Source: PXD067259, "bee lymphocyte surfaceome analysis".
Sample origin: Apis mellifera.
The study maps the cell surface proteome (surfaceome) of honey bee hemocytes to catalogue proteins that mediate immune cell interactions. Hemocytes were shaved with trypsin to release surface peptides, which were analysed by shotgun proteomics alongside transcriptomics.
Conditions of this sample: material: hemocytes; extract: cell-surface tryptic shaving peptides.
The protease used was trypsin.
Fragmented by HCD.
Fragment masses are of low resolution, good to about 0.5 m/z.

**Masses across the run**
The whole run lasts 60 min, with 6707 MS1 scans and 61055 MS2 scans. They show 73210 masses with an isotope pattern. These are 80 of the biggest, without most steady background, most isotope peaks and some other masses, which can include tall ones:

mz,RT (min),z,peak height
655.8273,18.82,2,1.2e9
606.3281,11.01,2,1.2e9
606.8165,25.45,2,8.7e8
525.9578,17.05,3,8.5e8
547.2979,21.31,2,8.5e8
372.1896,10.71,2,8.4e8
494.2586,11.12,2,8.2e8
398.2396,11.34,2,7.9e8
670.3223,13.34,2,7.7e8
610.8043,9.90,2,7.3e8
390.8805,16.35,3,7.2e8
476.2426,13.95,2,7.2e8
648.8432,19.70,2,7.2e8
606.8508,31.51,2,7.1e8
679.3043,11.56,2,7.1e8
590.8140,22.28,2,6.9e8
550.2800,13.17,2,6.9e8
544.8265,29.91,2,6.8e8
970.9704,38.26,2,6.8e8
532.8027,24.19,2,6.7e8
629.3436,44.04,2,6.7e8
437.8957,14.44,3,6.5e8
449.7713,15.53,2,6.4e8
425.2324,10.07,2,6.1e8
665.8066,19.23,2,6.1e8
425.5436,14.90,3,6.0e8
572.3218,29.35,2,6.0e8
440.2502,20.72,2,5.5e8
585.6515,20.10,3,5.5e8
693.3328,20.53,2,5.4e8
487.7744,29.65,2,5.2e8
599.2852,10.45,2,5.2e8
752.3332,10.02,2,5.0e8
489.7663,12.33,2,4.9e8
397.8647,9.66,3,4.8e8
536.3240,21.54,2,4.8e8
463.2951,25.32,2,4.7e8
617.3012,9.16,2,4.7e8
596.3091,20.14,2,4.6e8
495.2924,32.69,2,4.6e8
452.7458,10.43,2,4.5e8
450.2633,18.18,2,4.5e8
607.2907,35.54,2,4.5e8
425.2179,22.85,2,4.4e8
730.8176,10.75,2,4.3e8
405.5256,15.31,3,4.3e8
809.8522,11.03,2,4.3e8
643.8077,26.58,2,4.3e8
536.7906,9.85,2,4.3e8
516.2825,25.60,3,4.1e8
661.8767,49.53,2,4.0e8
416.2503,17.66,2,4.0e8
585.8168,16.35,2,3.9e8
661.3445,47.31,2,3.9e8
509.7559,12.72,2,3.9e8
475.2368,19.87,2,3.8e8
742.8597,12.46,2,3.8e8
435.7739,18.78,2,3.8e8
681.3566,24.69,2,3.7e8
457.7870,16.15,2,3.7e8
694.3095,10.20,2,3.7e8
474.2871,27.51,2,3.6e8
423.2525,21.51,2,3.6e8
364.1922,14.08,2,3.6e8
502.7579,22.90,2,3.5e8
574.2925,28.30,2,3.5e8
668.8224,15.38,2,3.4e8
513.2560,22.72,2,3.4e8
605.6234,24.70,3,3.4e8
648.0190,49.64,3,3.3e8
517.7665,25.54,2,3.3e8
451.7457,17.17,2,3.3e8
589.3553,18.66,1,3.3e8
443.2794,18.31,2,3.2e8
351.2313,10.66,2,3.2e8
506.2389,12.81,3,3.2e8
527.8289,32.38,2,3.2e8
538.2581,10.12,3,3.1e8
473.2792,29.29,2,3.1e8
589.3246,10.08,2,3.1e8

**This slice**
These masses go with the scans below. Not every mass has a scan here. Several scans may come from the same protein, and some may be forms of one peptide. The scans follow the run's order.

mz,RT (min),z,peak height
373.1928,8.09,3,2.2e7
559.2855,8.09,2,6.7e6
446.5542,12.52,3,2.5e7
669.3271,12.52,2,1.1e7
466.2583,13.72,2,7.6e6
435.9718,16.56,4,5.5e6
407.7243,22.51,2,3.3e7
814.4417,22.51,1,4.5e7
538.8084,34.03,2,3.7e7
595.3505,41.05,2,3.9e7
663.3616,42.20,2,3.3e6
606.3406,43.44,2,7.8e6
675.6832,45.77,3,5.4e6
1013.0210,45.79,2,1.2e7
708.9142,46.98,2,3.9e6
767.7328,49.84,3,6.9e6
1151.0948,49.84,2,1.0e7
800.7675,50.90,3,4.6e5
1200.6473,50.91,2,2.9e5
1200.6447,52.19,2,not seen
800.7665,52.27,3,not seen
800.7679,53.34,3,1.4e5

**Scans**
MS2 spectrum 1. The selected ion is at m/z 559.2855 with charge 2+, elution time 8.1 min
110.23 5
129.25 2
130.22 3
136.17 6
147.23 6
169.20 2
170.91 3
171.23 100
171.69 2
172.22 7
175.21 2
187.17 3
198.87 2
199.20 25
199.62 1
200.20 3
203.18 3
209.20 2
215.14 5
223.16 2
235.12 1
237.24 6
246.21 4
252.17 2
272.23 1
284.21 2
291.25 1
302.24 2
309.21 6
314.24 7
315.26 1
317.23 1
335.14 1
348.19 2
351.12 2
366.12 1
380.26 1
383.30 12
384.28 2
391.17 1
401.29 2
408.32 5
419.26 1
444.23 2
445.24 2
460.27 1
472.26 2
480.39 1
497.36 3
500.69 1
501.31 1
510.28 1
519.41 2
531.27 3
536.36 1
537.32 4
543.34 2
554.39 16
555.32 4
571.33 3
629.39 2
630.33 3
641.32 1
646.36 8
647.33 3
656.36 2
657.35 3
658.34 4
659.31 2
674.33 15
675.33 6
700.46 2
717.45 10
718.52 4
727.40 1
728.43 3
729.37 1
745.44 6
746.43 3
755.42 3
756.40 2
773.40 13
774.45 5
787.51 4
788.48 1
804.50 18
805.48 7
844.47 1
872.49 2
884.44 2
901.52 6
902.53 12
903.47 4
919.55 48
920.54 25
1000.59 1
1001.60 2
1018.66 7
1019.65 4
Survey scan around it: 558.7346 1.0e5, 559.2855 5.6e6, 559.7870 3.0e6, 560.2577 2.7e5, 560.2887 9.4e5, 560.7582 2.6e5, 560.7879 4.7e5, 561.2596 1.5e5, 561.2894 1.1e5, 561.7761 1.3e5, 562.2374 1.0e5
Best hit: VVDSYGNHVK (99%)
Labelled peaks: 110.23 [immonium H] | 129.25 [y1-H2O] | 130.22 [y1-NH3] | 136.17 [immonium Y] | 147.23 [y1] | 171.23 [a2] | 199.20 [b2] | 246.21 [y2] | 314.24 [b3] | 383.30 [y3 or b4-H2O] | 497.36 [y4] | 537.32 [y5-NH3] | 554.39 [y5] | 555.32 [y5 isotope] | 717.45 [y6] | 787.51 [y7-NH3] | 788.48 [y7-NH3 isotope] | 804.50 [y7] | 805.48 [y7 isotope] | 872.49 [b8] | 901.52 [y8-H2O] | 902.53 [y8-NH3] | 903.47 [y8-NH3 isotope] | 919.55 [y8] | 920.54 [y8 isotope] | 1018.66 [y9] | 1019.65 [y9 isotope]

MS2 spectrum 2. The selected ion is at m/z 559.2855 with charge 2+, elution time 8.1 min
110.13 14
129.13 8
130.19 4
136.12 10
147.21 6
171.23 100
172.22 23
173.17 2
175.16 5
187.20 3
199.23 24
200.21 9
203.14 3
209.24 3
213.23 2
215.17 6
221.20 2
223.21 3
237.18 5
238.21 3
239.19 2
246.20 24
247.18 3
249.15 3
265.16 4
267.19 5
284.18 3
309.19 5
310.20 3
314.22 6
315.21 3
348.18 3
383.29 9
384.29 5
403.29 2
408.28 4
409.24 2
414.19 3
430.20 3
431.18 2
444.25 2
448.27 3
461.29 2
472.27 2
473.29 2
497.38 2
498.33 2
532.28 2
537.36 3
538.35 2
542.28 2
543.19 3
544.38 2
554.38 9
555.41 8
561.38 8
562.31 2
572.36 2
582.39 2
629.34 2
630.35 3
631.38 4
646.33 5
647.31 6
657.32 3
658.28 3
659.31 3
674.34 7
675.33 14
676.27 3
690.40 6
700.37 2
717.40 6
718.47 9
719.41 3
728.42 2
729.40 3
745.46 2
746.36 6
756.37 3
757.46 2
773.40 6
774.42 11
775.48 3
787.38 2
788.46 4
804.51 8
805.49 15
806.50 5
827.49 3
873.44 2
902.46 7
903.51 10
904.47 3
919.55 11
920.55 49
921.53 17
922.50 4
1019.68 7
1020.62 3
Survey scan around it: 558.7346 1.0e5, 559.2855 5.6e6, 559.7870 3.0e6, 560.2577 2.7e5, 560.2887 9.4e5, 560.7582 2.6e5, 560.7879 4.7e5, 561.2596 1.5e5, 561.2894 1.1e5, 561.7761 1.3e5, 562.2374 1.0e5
The same precursor as scan 1 and at about the same time. The peaks in common include scan 1's b2, b3, y1, y2, y4, y5, y7 and y8.
Best hit: VVDSYGNHVK (99%)
Labelled peaks: 110.13 [immonium H] | 129.13 [y1-H2O] | 136.12 [immonium Y] | 147.21 [y1] | 171.23 [a2] | 199.23 [b2] | 246.20 [y2] | 314.22 [b3] | 383.29 [y3 or b4-H2O] | 497.38 [y4] | 537.36 [y5-NH3] | 554.38 [y5] | 718.47 [b7-NH3] | 719.41 [b7-NH3 isotope] | 804.51 [y7] | 902.46 [y8-NH3] | 919.55 [y8]

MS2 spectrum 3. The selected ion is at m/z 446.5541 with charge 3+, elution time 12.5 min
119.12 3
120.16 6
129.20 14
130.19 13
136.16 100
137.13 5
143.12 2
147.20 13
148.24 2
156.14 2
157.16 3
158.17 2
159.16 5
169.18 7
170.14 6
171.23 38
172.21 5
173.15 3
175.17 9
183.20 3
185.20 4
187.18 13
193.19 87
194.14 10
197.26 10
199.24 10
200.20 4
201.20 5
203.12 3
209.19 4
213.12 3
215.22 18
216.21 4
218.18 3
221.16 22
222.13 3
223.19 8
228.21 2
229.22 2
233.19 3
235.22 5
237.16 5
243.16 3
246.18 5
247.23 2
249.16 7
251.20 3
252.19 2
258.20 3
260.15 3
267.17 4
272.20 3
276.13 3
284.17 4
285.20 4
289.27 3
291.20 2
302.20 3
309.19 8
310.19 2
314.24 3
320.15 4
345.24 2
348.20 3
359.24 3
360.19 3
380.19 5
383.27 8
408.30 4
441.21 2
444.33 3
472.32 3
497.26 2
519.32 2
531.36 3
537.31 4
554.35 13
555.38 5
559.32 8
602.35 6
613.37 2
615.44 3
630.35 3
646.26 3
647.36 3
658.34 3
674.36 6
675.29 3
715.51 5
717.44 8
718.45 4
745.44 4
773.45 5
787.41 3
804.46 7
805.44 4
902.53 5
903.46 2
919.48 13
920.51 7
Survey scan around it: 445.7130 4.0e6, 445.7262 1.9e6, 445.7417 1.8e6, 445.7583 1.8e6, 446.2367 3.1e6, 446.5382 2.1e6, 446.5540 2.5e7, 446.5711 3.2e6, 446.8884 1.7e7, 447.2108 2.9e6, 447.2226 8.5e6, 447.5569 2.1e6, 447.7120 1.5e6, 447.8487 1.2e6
Against scan 1, the neutral mass is about 220.08 Da heavier. Recurring here: that scan's y1, y2, y4, y5, y6, y7 and y8.
Best hit: GYVVDSYGNHVK (99%)
Labelled peaks: 129.20 [y1-H2O] | 136.16 [immonium Y] | 147.20 [y1] | 193.19 [a2] | 221.16 [b2] | 246.18 [y2] | 320.15 [b3] | 383.27 [y3] | 497.26 [y4] | 554.35 [y5] | 555.38 [y5 isotope] | 717.44 [y6] | 718.45 [y6 isotope] | 804.46 [y7] | 805.44 [y7 isotope] | 919.48 [y8] | 920.51 [y8 isotope]

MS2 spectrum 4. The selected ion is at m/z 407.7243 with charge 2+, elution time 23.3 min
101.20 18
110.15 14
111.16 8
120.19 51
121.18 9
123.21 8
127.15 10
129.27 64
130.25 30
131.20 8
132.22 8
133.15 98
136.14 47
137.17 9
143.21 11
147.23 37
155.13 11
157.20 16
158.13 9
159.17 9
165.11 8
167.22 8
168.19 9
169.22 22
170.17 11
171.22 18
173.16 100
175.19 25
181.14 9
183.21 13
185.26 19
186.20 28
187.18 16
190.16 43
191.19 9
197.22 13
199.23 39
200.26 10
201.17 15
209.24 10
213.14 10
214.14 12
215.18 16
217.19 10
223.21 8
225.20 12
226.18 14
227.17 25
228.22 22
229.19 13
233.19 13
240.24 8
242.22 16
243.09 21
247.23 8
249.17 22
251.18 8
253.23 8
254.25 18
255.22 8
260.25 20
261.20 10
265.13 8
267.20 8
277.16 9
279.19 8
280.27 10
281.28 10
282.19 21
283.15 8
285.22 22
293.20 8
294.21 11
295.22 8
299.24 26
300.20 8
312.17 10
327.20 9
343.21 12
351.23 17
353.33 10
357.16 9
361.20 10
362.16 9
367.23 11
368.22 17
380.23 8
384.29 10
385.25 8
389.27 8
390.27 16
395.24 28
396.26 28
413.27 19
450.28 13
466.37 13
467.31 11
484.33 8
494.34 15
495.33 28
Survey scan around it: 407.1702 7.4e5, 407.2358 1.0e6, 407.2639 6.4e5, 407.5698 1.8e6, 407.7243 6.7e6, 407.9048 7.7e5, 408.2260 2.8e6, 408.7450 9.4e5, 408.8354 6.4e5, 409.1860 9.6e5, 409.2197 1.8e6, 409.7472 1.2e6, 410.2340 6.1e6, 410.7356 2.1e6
Best hit: QGLNVLGN (98%)
Labelled peaks: 133.15 [y1] | 168.19 [b2-H2O] | 173.16 [y2-NH3] | 186.20 [b2] | 190.16 [y2] | 282.19 [b3-NH3] | 285.22 [y3-H2O] | 299.24 [b3] | 395.24 [b4-H2O] | 413.27 [b4] | 484.33 [a5] | 494.34 [b5-H2O] | 495.33 [b5-NH3]

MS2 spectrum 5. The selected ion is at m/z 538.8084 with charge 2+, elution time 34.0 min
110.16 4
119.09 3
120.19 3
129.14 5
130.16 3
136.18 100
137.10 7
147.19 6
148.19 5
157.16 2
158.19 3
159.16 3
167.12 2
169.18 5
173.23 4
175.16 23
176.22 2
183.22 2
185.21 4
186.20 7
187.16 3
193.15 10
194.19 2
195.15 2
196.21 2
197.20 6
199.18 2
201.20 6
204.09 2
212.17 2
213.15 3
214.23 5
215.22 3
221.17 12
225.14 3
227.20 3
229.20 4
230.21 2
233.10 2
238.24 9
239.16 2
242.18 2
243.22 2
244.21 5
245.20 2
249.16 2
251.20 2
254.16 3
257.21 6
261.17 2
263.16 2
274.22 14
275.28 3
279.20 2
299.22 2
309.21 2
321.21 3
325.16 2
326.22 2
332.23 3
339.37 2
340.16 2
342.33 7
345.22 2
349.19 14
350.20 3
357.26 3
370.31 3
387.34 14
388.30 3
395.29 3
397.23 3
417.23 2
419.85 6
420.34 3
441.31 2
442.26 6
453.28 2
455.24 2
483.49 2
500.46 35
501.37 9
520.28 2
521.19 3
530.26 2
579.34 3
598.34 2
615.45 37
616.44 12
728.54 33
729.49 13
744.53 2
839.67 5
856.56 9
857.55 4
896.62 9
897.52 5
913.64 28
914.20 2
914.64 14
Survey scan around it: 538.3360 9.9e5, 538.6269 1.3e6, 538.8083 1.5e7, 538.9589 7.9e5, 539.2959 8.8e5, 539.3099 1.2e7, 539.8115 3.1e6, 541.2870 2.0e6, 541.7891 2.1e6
Best hit: YGQLDLLVR (99%)
Labelled peaks: 158.19 [y1-NH3] | 175.16 [y1] | 193.15 [a2] | 221.17 [b2] | 257.21 [y2-NH3] | 274.22 [y2] | 321.21 [a3] | 332.23 [b3-NH3] | 349.19 [b3] | 350.20 [b3 isotope] | 370.31 [y3-NH3] | 387.34 [y3] | 388.30 [y3 isotope] | 500.46 [y4] | 501.37 [y4 isotope] | 615.45 [y5] | 616.44 [y5 isotope] | 728.54 [y6] | 729.49 [y6 isotope] | 856.56 [y7] | 857.55 [y7 isotope] | 896.62 [y8-NH3] | 897.52 [y8-NH3 isotope] | 913.64 [y8]

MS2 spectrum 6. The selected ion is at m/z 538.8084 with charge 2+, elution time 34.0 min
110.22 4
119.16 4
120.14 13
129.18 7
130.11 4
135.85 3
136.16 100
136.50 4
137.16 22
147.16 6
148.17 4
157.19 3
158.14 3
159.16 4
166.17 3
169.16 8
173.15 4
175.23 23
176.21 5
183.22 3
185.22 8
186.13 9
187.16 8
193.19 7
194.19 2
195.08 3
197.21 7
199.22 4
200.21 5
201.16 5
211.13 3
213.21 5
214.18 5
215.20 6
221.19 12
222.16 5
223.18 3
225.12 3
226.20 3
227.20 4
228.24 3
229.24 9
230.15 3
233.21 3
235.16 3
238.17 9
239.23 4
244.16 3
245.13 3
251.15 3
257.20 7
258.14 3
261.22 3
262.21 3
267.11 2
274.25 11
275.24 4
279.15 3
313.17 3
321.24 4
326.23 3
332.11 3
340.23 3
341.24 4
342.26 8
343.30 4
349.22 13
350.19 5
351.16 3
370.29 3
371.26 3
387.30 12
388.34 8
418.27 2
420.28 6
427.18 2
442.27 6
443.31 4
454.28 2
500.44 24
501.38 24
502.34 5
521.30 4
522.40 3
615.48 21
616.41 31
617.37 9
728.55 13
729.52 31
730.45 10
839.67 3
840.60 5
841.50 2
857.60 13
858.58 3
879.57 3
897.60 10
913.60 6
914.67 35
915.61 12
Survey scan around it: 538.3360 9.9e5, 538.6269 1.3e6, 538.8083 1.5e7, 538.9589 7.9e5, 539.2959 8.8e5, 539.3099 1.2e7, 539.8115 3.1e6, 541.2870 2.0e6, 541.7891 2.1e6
The same precursor as scan 5 and at about the same time. The peaks in common include scan 5's b3, y1, y2, y3, y4, y5, y6 and y8.
Best hit: YGQLDLLVR (99%)
Labelled peaks: 157.19 [y1-H2O] | 175.23 [y1] | 193.19 [a2] | 221.19 [b2] | 257.20 [y2-NH3] | 274.25 [y2] | 321.24 [a3] | 332.11 [b3-NH3] | 349.22 [b3] | 370.29 [y3-NH3] | 387.30 [y3] | 500.44 [y4] | 615.48 [y5] | 728.55 [y6] | 913.60 [y8]

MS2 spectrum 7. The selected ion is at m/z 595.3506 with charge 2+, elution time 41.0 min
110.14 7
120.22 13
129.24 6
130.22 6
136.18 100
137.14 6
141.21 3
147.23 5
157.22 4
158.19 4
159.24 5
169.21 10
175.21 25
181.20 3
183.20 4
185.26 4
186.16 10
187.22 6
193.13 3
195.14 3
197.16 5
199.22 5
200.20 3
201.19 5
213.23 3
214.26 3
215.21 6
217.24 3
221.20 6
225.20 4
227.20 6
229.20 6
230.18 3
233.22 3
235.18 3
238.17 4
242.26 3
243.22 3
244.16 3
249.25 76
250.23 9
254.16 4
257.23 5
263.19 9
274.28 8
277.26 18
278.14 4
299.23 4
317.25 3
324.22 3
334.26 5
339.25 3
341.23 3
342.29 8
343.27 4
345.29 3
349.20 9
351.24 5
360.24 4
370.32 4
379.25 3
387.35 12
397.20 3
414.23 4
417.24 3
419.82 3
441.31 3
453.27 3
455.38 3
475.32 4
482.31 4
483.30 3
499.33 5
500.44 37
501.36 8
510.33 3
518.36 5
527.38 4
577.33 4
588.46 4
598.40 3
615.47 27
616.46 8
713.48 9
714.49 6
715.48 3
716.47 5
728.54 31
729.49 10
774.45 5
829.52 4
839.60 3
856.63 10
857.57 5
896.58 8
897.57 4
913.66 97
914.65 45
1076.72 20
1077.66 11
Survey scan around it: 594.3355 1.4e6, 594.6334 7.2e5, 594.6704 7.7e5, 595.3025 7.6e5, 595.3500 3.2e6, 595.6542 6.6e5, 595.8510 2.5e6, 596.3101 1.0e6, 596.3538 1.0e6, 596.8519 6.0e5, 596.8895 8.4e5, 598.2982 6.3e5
Compared with scan 5, the neutral mass is about 113.08 Da heavier. Shared peaks include that scan's y1, y2, y3, y4, y5, y6, y7 and y8. Shifted by that mass: that scan's b2 to 334.26 (b3 here).
Best hit: LYGQLDLLVR (99%)
Labelled peaks: 136.18 [immonium Y] | 157.22 [y1-H2O] | 175.21 [y1] | 249.25 [a2] | 257.23 [y2-NH3] | 274.28 [y2] | 277.26 [b2] | 334.26 [b3] | 370.32 [y3-NH3] | 387.35 [y3] | 500.44 [y4] | 501.36 [y4 isotope] | 598.40 [y5-NH3] | 615.47 [y5] | 616.46 [y5 isotope] | 728.54 [y6] | 729.49 [y6 isotope] | 839.60 [y7-NH3] | 856.63 [y7] | 857.57 [y7 isotope] | 896.58 [y8-NH3] | 897.57 [y8-NH3 isotope] | 913.66 [y8] | 914.65 [y8 isotope] | 1076.72 [y9] | 1077.66 [y9 isotope]

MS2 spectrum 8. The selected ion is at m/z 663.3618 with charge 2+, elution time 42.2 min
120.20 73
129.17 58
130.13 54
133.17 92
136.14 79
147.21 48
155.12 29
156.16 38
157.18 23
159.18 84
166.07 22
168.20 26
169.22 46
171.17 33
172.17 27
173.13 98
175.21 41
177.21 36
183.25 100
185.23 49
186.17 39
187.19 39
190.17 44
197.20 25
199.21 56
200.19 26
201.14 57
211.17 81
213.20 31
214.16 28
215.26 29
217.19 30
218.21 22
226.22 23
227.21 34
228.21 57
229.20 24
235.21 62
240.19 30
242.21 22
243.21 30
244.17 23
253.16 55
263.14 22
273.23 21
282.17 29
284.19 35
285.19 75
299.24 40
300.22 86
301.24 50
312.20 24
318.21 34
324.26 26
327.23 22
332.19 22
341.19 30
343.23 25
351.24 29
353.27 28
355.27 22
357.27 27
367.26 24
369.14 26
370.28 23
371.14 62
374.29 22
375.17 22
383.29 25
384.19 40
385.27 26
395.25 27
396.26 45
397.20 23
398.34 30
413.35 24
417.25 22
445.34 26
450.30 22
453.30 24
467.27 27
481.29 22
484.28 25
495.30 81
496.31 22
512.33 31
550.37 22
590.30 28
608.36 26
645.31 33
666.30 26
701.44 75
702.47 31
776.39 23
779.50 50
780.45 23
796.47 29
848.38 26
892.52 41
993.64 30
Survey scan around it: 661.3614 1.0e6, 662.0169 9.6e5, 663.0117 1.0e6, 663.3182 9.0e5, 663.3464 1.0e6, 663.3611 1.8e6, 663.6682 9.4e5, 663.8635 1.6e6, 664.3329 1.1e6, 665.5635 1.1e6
Compared with scan 4, the neutral mass is about 511.27 Da heavier. The peaks in common include that scan's b3, b4, y1 and y2.
Best hit: QGLNVLGNIVQGN (99%)
Labelled peaks: 133.17 [y1] | 168.20 [b2-H2O] | 190.17 [y2] | 282.17 [b3-NH3] | 299.24 [b3] | 300.22 [y3-H2O] | 318.21 [y3] | 395.25 [b4-H2O] | 413.35 [b4] | 417.25 [y4] | 484.28 [a5] | 495.30 [b5-NH3] | 496.31 [b5-NH3 isotope] | 512.33 [b5] | 608.36 [b6-NH3] | 701.44 [y7] | 702.47 [y7 isotope] | 796.47 [b8]

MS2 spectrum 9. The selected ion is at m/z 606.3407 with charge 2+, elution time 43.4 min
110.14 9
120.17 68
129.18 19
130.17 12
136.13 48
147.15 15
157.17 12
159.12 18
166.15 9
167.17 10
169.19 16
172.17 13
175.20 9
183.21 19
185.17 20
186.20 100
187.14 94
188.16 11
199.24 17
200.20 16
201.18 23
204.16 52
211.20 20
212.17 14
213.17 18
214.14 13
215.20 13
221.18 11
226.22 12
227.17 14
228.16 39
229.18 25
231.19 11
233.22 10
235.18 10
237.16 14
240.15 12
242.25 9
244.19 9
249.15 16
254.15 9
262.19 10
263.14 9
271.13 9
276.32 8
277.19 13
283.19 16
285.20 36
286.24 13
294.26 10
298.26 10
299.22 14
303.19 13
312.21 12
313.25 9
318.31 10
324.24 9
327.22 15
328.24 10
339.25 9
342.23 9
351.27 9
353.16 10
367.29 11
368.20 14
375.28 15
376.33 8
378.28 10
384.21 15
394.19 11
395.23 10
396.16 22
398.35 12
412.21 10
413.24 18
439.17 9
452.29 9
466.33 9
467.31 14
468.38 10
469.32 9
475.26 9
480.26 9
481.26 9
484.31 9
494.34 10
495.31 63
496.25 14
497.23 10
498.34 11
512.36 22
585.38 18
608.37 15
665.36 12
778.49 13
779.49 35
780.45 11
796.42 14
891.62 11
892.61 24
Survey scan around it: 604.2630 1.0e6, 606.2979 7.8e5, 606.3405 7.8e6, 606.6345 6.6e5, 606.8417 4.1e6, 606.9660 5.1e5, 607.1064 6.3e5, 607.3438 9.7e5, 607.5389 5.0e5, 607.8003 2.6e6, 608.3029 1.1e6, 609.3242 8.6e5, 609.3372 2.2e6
Compared with scan 8, the neutral mass is about 114.04 Da lighter. Shared peaks include that scan's b3, b4, b5 and b8. Moved by the same mass: that scan's y3 to 204.16 (y2 here), y4 to 303.19 (y3 here).
Best hit: QGLNVLGNIVQG (99%)
Labelled peaks: 169.19 [b2-NH3] | 186.20 [b2] | 204.16 [y2] | 271.13 [a3] | 285.20 [y3-H2O] | 299.22 [b3] | 303.19 [y3] | 396.16 [b4-NH3] | 413.24 [b4] | 484.31 [a5] | 494.34 [b5-H2O] | 495.31 [b5-NH3] | 496.25 [b5-NH3 isotope] | 512.36 [b5] | 608.37 [b6-NH3] | 778.49 [b8-H2O] | 779.49 [b8-NH3] | 780.45 [b8-NH3 isotope] | 796.42 [b8]

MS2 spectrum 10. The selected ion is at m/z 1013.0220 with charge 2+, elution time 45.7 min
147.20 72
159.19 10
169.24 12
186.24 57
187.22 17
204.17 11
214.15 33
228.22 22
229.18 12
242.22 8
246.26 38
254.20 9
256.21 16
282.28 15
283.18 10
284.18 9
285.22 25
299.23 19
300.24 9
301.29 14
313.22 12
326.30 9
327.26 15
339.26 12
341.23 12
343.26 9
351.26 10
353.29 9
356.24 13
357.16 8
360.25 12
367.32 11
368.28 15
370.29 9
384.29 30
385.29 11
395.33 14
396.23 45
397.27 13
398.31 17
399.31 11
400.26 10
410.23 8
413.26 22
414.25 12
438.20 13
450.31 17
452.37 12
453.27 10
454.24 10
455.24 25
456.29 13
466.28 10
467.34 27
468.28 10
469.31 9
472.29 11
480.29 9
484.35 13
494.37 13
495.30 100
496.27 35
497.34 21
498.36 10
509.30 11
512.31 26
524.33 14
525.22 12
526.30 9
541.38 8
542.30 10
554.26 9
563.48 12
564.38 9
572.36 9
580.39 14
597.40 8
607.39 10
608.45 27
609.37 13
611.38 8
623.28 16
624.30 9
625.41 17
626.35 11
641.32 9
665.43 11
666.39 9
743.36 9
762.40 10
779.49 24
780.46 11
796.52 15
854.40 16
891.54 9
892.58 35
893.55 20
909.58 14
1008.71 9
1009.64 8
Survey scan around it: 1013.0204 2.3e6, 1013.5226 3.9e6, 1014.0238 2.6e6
Compared with scan 8, this peptide measures about 699.32 Da heavier. The peaks in common include that scan's b3, b4, b5 and b8.
Best hit: QGLNVLGNIVQGNGDSVNVQ (99%)
Labelled peaks: 147.20 [y1] | 186.24 [b2] | 228.22 [y2-H2O] | 246.26 [y2] | 282.28 [b3-NH3] | 299.23 [b3] | 343.26 [y3-NH3] | 360.25 [y3] | 395.33 [b4-H2O] | 396.23 [b4-NH3] | 397.27 [b4-NH3 isotope] | 413.26 [b4] | 484.35 [a5] | 494.37 [b5-H2O] | 495.30 [b5-NH3] | 496.27 [b5-NH3 isotope] | 512.31 [b5] | 597.40 [a6] | 607.39 [b6-H2O] | 608.45 [b6-NH3] | 609.37 [b6-NH3 isotope] | 625.41 [b6] | 665.43 [b7-NH3] | 779.49 [b8-NH3] | 780.46 [b8-NH3 isotope] | 796.52 [b8] | 891.54 [b9-H2O] | 892.58 [b9-NH3] | 893.55 [b9-NH3 isotope] | 909.58 [b9] | 1008.71 [b10]

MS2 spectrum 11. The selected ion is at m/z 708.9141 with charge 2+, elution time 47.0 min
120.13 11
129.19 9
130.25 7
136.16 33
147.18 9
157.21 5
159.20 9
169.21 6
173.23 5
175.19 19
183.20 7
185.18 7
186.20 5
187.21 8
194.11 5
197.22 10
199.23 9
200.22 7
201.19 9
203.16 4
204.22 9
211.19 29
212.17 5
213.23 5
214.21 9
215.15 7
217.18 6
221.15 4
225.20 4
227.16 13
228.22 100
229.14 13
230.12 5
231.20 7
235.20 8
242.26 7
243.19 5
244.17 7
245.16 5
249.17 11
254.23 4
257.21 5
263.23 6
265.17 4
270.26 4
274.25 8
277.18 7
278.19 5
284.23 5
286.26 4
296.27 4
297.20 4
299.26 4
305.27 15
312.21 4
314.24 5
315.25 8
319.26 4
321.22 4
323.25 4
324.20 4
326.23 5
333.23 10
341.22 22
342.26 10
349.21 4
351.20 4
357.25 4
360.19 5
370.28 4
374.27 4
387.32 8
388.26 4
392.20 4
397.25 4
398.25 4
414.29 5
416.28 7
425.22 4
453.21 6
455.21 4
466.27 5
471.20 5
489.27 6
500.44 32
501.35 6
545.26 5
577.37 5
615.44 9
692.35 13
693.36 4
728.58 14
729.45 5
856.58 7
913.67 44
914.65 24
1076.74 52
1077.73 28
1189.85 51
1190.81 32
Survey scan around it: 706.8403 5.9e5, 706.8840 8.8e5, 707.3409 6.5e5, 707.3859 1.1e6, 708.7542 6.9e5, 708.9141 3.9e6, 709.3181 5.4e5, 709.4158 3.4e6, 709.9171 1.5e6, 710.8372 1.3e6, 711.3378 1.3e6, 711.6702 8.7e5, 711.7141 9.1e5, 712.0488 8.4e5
Relative to scan 7, this peptide measures about 227.13 Da heavier. Recurring here: scan 7's y2, y3, y4, y5, y6, y7, y8 and y9.
Best hit: VQLYGQLDLLVR (99%)
Labelled peaks: 136.16 [immonium Y] | 157.21 [y1-H2O] | 175.19 [y1] | 211.19 [b2-NH3] | 228.22 [b2] | 257.21 [y2-NH3] | 274.25 [y2] | 323.25 [b3-H2O] | 324.20 [b3-NH3] | 341.22 [b3] | 370.28 [y3-NH3] | 387.32 [y3] | 500.44 [y4] | 501.35 [y4 isotope] | 615.44 [y5] | 728.58 [y6] | 729.45 [y6 isotope] | 856.58 [y7] | 913.67 [y8] | 914.65 [y8 isotope] | 1076.74 [y9] | 1077.73 [y9 isotope] | 1189.85 [y10] | 1190.81 [y10 isotope]

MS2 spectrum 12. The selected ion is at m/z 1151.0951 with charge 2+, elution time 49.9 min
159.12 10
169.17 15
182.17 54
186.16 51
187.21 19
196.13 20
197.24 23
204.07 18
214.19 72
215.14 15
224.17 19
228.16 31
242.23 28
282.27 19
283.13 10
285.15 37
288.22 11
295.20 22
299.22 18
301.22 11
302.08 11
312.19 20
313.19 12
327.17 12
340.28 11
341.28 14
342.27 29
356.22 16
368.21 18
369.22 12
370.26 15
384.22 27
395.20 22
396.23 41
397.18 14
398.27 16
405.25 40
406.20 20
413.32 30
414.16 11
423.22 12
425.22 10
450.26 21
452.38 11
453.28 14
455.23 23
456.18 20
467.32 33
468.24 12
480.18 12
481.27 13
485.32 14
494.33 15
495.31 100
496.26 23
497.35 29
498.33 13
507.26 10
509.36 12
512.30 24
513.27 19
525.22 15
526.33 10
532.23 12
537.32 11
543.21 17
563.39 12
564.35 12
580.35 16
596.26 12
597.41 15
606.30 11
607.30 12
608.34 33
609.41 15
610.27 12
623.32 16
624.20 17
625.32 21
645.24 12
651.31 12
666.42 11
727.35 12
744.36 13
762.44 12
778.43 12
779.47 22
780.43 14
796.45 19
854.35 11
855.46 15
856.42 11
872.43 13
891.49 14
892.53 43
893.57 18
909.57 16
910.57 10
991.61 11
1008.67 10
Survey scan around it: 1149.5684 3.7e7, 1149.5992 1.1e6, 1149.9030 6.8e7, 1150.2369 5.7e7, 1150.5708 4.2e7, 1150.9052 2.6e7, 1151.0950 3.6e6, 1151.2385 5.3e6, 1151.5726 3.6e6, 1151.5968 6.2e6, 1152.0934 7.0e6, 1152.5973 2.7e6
Relative to scan 10, this peptide measures about 276.15 Da heavier. The peaks in common include scan 10's b2, b3, b4, b5, b6, b8, b9 and b10. Moved by the same mass: scan 10's y1 to 423.22 (y3 here).
Best hit: QGLNVLGNIVQGNGDSVNVQLY (99%)
Labelled peaks: 169.17 [b2-NH3] | 182.17 [y1] | 186.16 [b2] | 282.27 [b3-NH3] | 295.20 [y2] | 299.22 [b3] | 395.20 [b4-H2O] | 396.23 [b4-NH3] | 397.18 [b4-NH3 isotope] | 405.25 [y3-H2O] | 413.32 [b4] | 414.16 [b4 isotope] | 423.22 [y3] | 494.33 [b5-H2O] | 495.31 [b5-NH3] | 496.26 [b5-NH3 isotope] | 512.30 [b5] | 597.41 [a6] | 607.30 [b6-H2O] | 608.34 [b6-NH3] | 609.41 [b6-NH3 isotope] | 625.32 [b6] | 778.43 [b8-H2O] | 779.47 [b8-NH3] | 780.43 [b8-NH3 isotope] | 796.45 [b8] | 891.49 [b9-H2O] | 892.53 [b9-NH3] | 893.57 [b9-NH3 isotope] | 909.57 [b9] | 910.57 [b9 isotope] | 991.61 [b10-NH3] | 1008.67 [b10]

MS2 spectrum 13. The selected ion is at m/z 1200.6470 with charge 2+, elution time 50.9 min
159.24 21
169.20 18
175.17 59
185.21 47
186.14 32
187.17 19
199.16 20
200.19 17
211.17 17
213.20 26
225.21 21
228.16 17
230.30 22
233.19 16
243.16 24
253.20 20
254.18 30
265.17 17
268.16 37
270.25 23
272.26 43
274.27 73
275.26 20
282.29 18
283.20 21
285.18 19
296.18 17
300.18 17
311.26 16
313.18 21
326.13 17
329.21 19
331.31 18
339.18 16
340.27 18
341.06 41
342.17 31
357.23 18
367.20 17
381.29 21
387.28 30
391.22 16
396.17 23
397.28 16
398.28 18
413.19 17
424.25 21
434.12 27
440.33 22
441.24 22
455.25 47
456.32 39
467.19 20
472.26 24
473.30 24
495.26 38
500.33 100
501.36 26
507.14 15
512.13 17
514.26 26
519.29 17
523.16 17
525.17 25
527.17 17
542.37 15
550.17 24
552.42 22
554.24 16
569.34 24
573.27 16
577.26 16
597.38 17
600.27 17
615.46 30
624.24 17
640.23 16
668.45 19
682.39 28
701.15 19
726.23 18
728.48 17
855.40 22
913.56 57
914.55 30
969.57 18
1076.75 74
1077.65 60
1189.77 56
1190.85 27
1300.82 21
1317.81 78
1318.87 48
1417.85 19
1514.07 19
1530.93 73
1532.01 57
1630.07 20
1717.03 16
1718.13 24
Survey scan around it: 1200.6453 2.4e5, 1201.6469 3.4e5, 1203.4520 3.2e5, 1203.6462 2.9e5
Compared with scan 11, this peptide measures about 983.47 Da heavier. Shared peaks include scan 11's y2, y3, y4, y5, y6, y8, y9 and y10.
Best hit: IVQGNGDSVNVQLYGQLDLLVR (99%)
Labelled peaks: 175.17 [y1] | 185.21 [a2] | 213.20 [b2] | 274.27 [y2] | 313.18 [a3] | 381.29 [b4-NH3] | 387.28 [y3] | 398.28 [b4] | 495.26 [b5-NH3] | 500.33 [y4] | 501.36 [y4 isotope] | 552.42 [b6-NH3] | 569.34 [b6] | 597.38 [y5-H2O] | 615.46 [y5] | 728.48 [y6] | 913.56 [y8] | 914.55 [y8 isotope] | 1076.75 [y9] | 1077.65 [y9 isotope] | 1189.77 [y10] | 1190.85 [y10 isotope] | 1300.82 [y11-NH3] | 1317.81 [y11] | 1318.87 [y11 isotope] | 1530.93 [y13] | 1532.01 [y13 isotope] | 1630.07 [y14] | 1717.03 [y15]

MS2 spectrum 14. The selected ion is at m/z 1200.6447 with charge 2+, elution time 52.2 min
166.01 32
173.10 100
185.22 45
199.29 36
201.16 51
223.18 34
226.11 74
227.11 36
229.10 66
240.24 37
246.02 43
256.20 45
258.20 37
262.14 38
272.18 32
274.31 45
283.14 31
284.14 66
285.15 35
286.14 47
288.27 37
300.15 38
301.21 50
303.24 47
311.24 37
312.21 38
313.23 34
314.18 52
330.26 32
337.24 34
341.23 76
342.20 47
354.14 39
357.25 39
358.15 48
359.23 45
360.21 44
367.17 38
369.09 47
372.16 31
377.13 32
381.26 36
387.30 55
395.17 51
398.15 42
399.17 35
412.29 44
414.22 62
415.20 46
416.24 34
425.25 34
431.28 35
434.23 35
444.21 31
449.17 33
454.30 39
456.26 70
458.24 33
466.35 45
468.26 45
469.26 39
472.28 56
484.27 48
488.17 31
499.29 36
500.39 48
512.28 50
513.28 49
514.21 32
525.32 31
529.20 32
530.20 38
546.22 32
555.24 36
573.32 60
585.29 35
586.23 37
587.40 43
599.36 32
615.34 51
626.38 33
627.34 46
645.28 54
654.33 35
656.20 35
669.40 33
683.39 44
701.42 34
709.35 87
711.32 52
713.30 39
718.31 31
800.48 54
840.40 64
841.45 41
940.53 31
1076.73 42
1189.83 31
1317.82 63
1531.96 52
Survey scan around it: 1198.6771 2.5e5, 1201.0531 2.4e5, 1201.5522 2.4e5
The same precursor as scan 13. Shared peaks include scan 13's b4, y2, y3, y4, y5, y9, y10 and y11.
Best hit: IVQGNGDSVNVQLYGQLDLLVR (80%) or another sequence or form (20%)
Labelled peaks: 185.22 [a2] | 256.20 [y2-H2O] | 274.31 [y2] | 341.23 [b3] | 381.26 [b4-NH3] | 387.30 [y3] | 398.15 [b4] | 500.39 [y4] | 512.28 [b5] | 615.34 [y5] | 1076.73 [y9] | 1189.83 [y10] | 1317.82 [y11]

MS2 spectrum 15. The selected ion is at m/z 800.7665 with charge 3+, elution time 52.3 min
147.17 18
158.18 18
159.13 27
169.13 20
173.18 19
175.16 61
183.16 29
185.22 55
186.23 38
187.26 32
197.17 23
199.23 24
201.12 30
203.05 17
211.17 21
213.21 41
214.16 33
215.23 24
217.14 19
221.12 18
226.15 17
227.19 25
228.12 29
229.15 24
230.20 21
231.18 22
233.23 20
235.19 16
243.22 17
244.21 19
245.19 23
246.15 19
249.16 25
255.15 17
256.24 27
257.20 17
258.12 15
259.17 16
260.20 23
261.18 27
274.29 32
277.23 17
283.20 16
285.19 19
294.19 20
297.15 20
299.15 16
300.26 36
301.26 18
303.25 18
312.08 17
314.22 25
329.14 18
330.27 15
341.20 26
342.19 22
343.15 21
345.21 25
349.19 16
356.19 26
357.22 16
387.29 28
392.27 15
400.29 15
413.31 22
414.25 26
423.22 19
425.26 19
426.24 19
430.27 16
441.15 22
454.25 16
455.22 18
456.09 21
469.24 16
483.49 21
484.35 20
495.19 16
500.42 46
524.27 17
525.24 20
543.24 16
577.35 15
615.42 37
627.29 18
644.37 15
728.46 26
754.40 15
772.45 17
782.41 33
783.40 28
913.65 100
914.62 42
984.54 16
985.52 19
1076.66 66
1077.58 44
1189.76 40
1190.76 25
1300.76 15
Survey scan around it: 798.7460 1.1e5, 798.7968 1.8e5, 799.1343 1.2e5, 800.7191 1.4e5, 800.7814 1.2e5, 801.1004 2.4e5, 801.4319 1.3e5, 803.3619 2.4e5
Same neutral mass as scan 13, in a different charge state. The peaks in common include scan 13's y2, y3, y4, y5, y6, y8, y9 and y10.
Best hit: IVQGNGDSVNVQLYGQLDLLVR (99%)
Labelled peaks: 158.18 [y1-NH3] | 175.16 [y1] | 185.22 [a2] | 213.21 [b2] | 256.24 [y2-H2O] | 274.29 [y2] | 341.20 [b3] | 387.29 [y3] | 500.42 [y4] | 615.42 [y5] | 728.46 [y6] | 754.40 [b8-NH3] | 913.65 [y8] | 914.62 [y8 isotope] | 984.54 [b10] | 1076.66 [y9] | 1077.58 [y9 isotope] | 1189.76 [y10] | 1190.76 [y10 isotope]

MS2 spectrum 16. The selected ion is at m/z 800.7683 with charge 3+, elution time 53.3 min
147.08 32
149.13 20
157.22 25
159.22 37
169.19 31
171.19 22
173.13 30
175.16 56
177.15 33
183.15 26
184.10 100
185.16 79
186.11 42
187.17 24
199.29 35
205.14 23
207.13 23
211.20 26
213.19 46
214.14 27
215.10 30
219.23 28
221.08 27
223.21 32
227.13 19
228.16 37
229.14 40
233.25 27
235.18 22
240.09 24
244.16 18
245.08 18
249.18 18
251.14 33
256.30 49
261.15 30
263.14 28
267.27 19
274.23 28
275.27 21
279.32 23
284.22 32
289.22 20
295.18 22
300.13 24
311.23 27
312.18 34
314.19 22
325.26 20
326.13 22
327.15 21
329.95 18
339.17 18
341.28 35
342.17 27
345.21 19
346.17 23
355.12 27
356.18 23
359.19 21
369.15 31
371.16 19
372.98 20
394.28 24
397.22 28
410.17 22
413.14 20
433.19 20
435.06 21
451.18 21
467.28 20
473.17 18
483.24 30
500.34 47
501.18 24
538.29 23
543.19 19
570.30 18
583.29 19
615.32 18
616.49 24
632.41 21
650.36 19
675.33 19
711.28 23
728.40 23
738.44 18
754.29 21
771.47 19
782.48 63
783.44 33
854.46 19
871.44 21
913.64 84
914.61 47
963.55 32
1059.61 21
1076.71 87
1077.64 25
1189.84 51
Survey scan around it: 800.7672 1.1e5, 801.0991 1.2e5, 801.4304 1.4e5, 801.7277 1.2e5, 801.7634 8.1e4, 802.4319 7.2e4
Same neutral mass as scan 13, in a different charge state, but 2 min later. The peaks in common include scan 13's y1, y2, y4, y5, y6, y8, y9 and y10.
Best hit: IVQGNGDSVNVQLYGQLDLLVR (99%)
Labelled peaks: 175.16 [y1] | 213.19 [b2] | 256.30 [y2-H2O] | 274.23 [y2] | 341.28 [b3] | 500.34 [y4] | 615.32 [y5] | 728.40 [y6] | 771.47 [b8] | 913.64 [y8] | 914.61 [y8 isotope] | 1059.61 [y9-NH3] | 1076.71 [y9] | 1077.64 [y9 isotope] | 1189.84 [y10]

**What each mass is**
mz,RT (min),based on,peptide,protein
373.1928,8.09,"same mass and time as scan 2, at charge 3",VVDSYGNHVK,Hex70b
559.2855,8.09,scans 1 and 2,VVDSYGNHVK,Hex70b
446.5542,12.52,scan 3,GYVVDSYGNHVK,Hex70b
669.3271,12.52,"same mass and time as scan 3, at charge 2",GYVVDSYGNHVK,Hex70b
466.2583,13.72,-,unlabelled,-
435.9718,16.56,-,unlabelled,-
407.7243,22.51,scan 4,QGLNVLGN,Hex70b
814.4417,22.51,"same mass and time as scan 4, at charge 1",QGLNVLGN,Hex70b
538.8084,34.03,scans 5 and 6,YGQLDLLVR,Hex70b
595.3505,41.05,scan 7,LYGQLDLLVR,Hex70b
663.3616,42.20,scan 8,QGLNVLGNIVQGN,Hex70b
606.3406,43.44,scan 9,QGLNVLGNIVQG,Hex70b
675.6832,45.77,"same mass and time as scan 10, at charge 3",QGLNVLGNIVQGNGDSVNVQ,Hex70b
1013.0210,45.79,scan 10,QGLNVLGNIVQGNGDSVNVQ,Hex70b
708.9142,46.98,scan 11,VQLYGQLDLLVR,Hex70b
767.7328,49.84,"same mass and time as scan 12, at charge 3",QGLNVLGNIVQGNGDSVNVQLY,Hex70b
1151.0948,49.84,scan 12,QGLNVLGNIVQGNGDSVNVQLY,Hex70b
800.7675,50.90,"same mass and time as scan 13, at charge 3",IVQGNGDSVNVQLYGQLDLLVR,Hex70b
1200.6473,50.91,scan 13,IVQGNGDSVNVQLYGQLDLLVR,Hex70b
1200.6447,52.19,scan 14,IVQGNGDSVNVQLYGQLDLLVR (uncertain),"Hex70b, if the peptide is right"
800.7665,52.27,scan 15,IVQGNGDSVNVQLYGQLDLLVR,Hex70b
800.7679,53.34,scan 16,IVQGNGDSVNVQLYGQLDLLVR,Hex70b

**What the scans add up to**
- Scans 1, 2, 3, 4, 5, 6, 7, 8, 9, 10, 11, 12, 13, 15 and 16: 11 peptides of Hexamerin 70b (Hex70b, Q6J4Q1). These scans cover residues 340-351 and 356-385 of its 683 residues. Scan 14 may belong here too.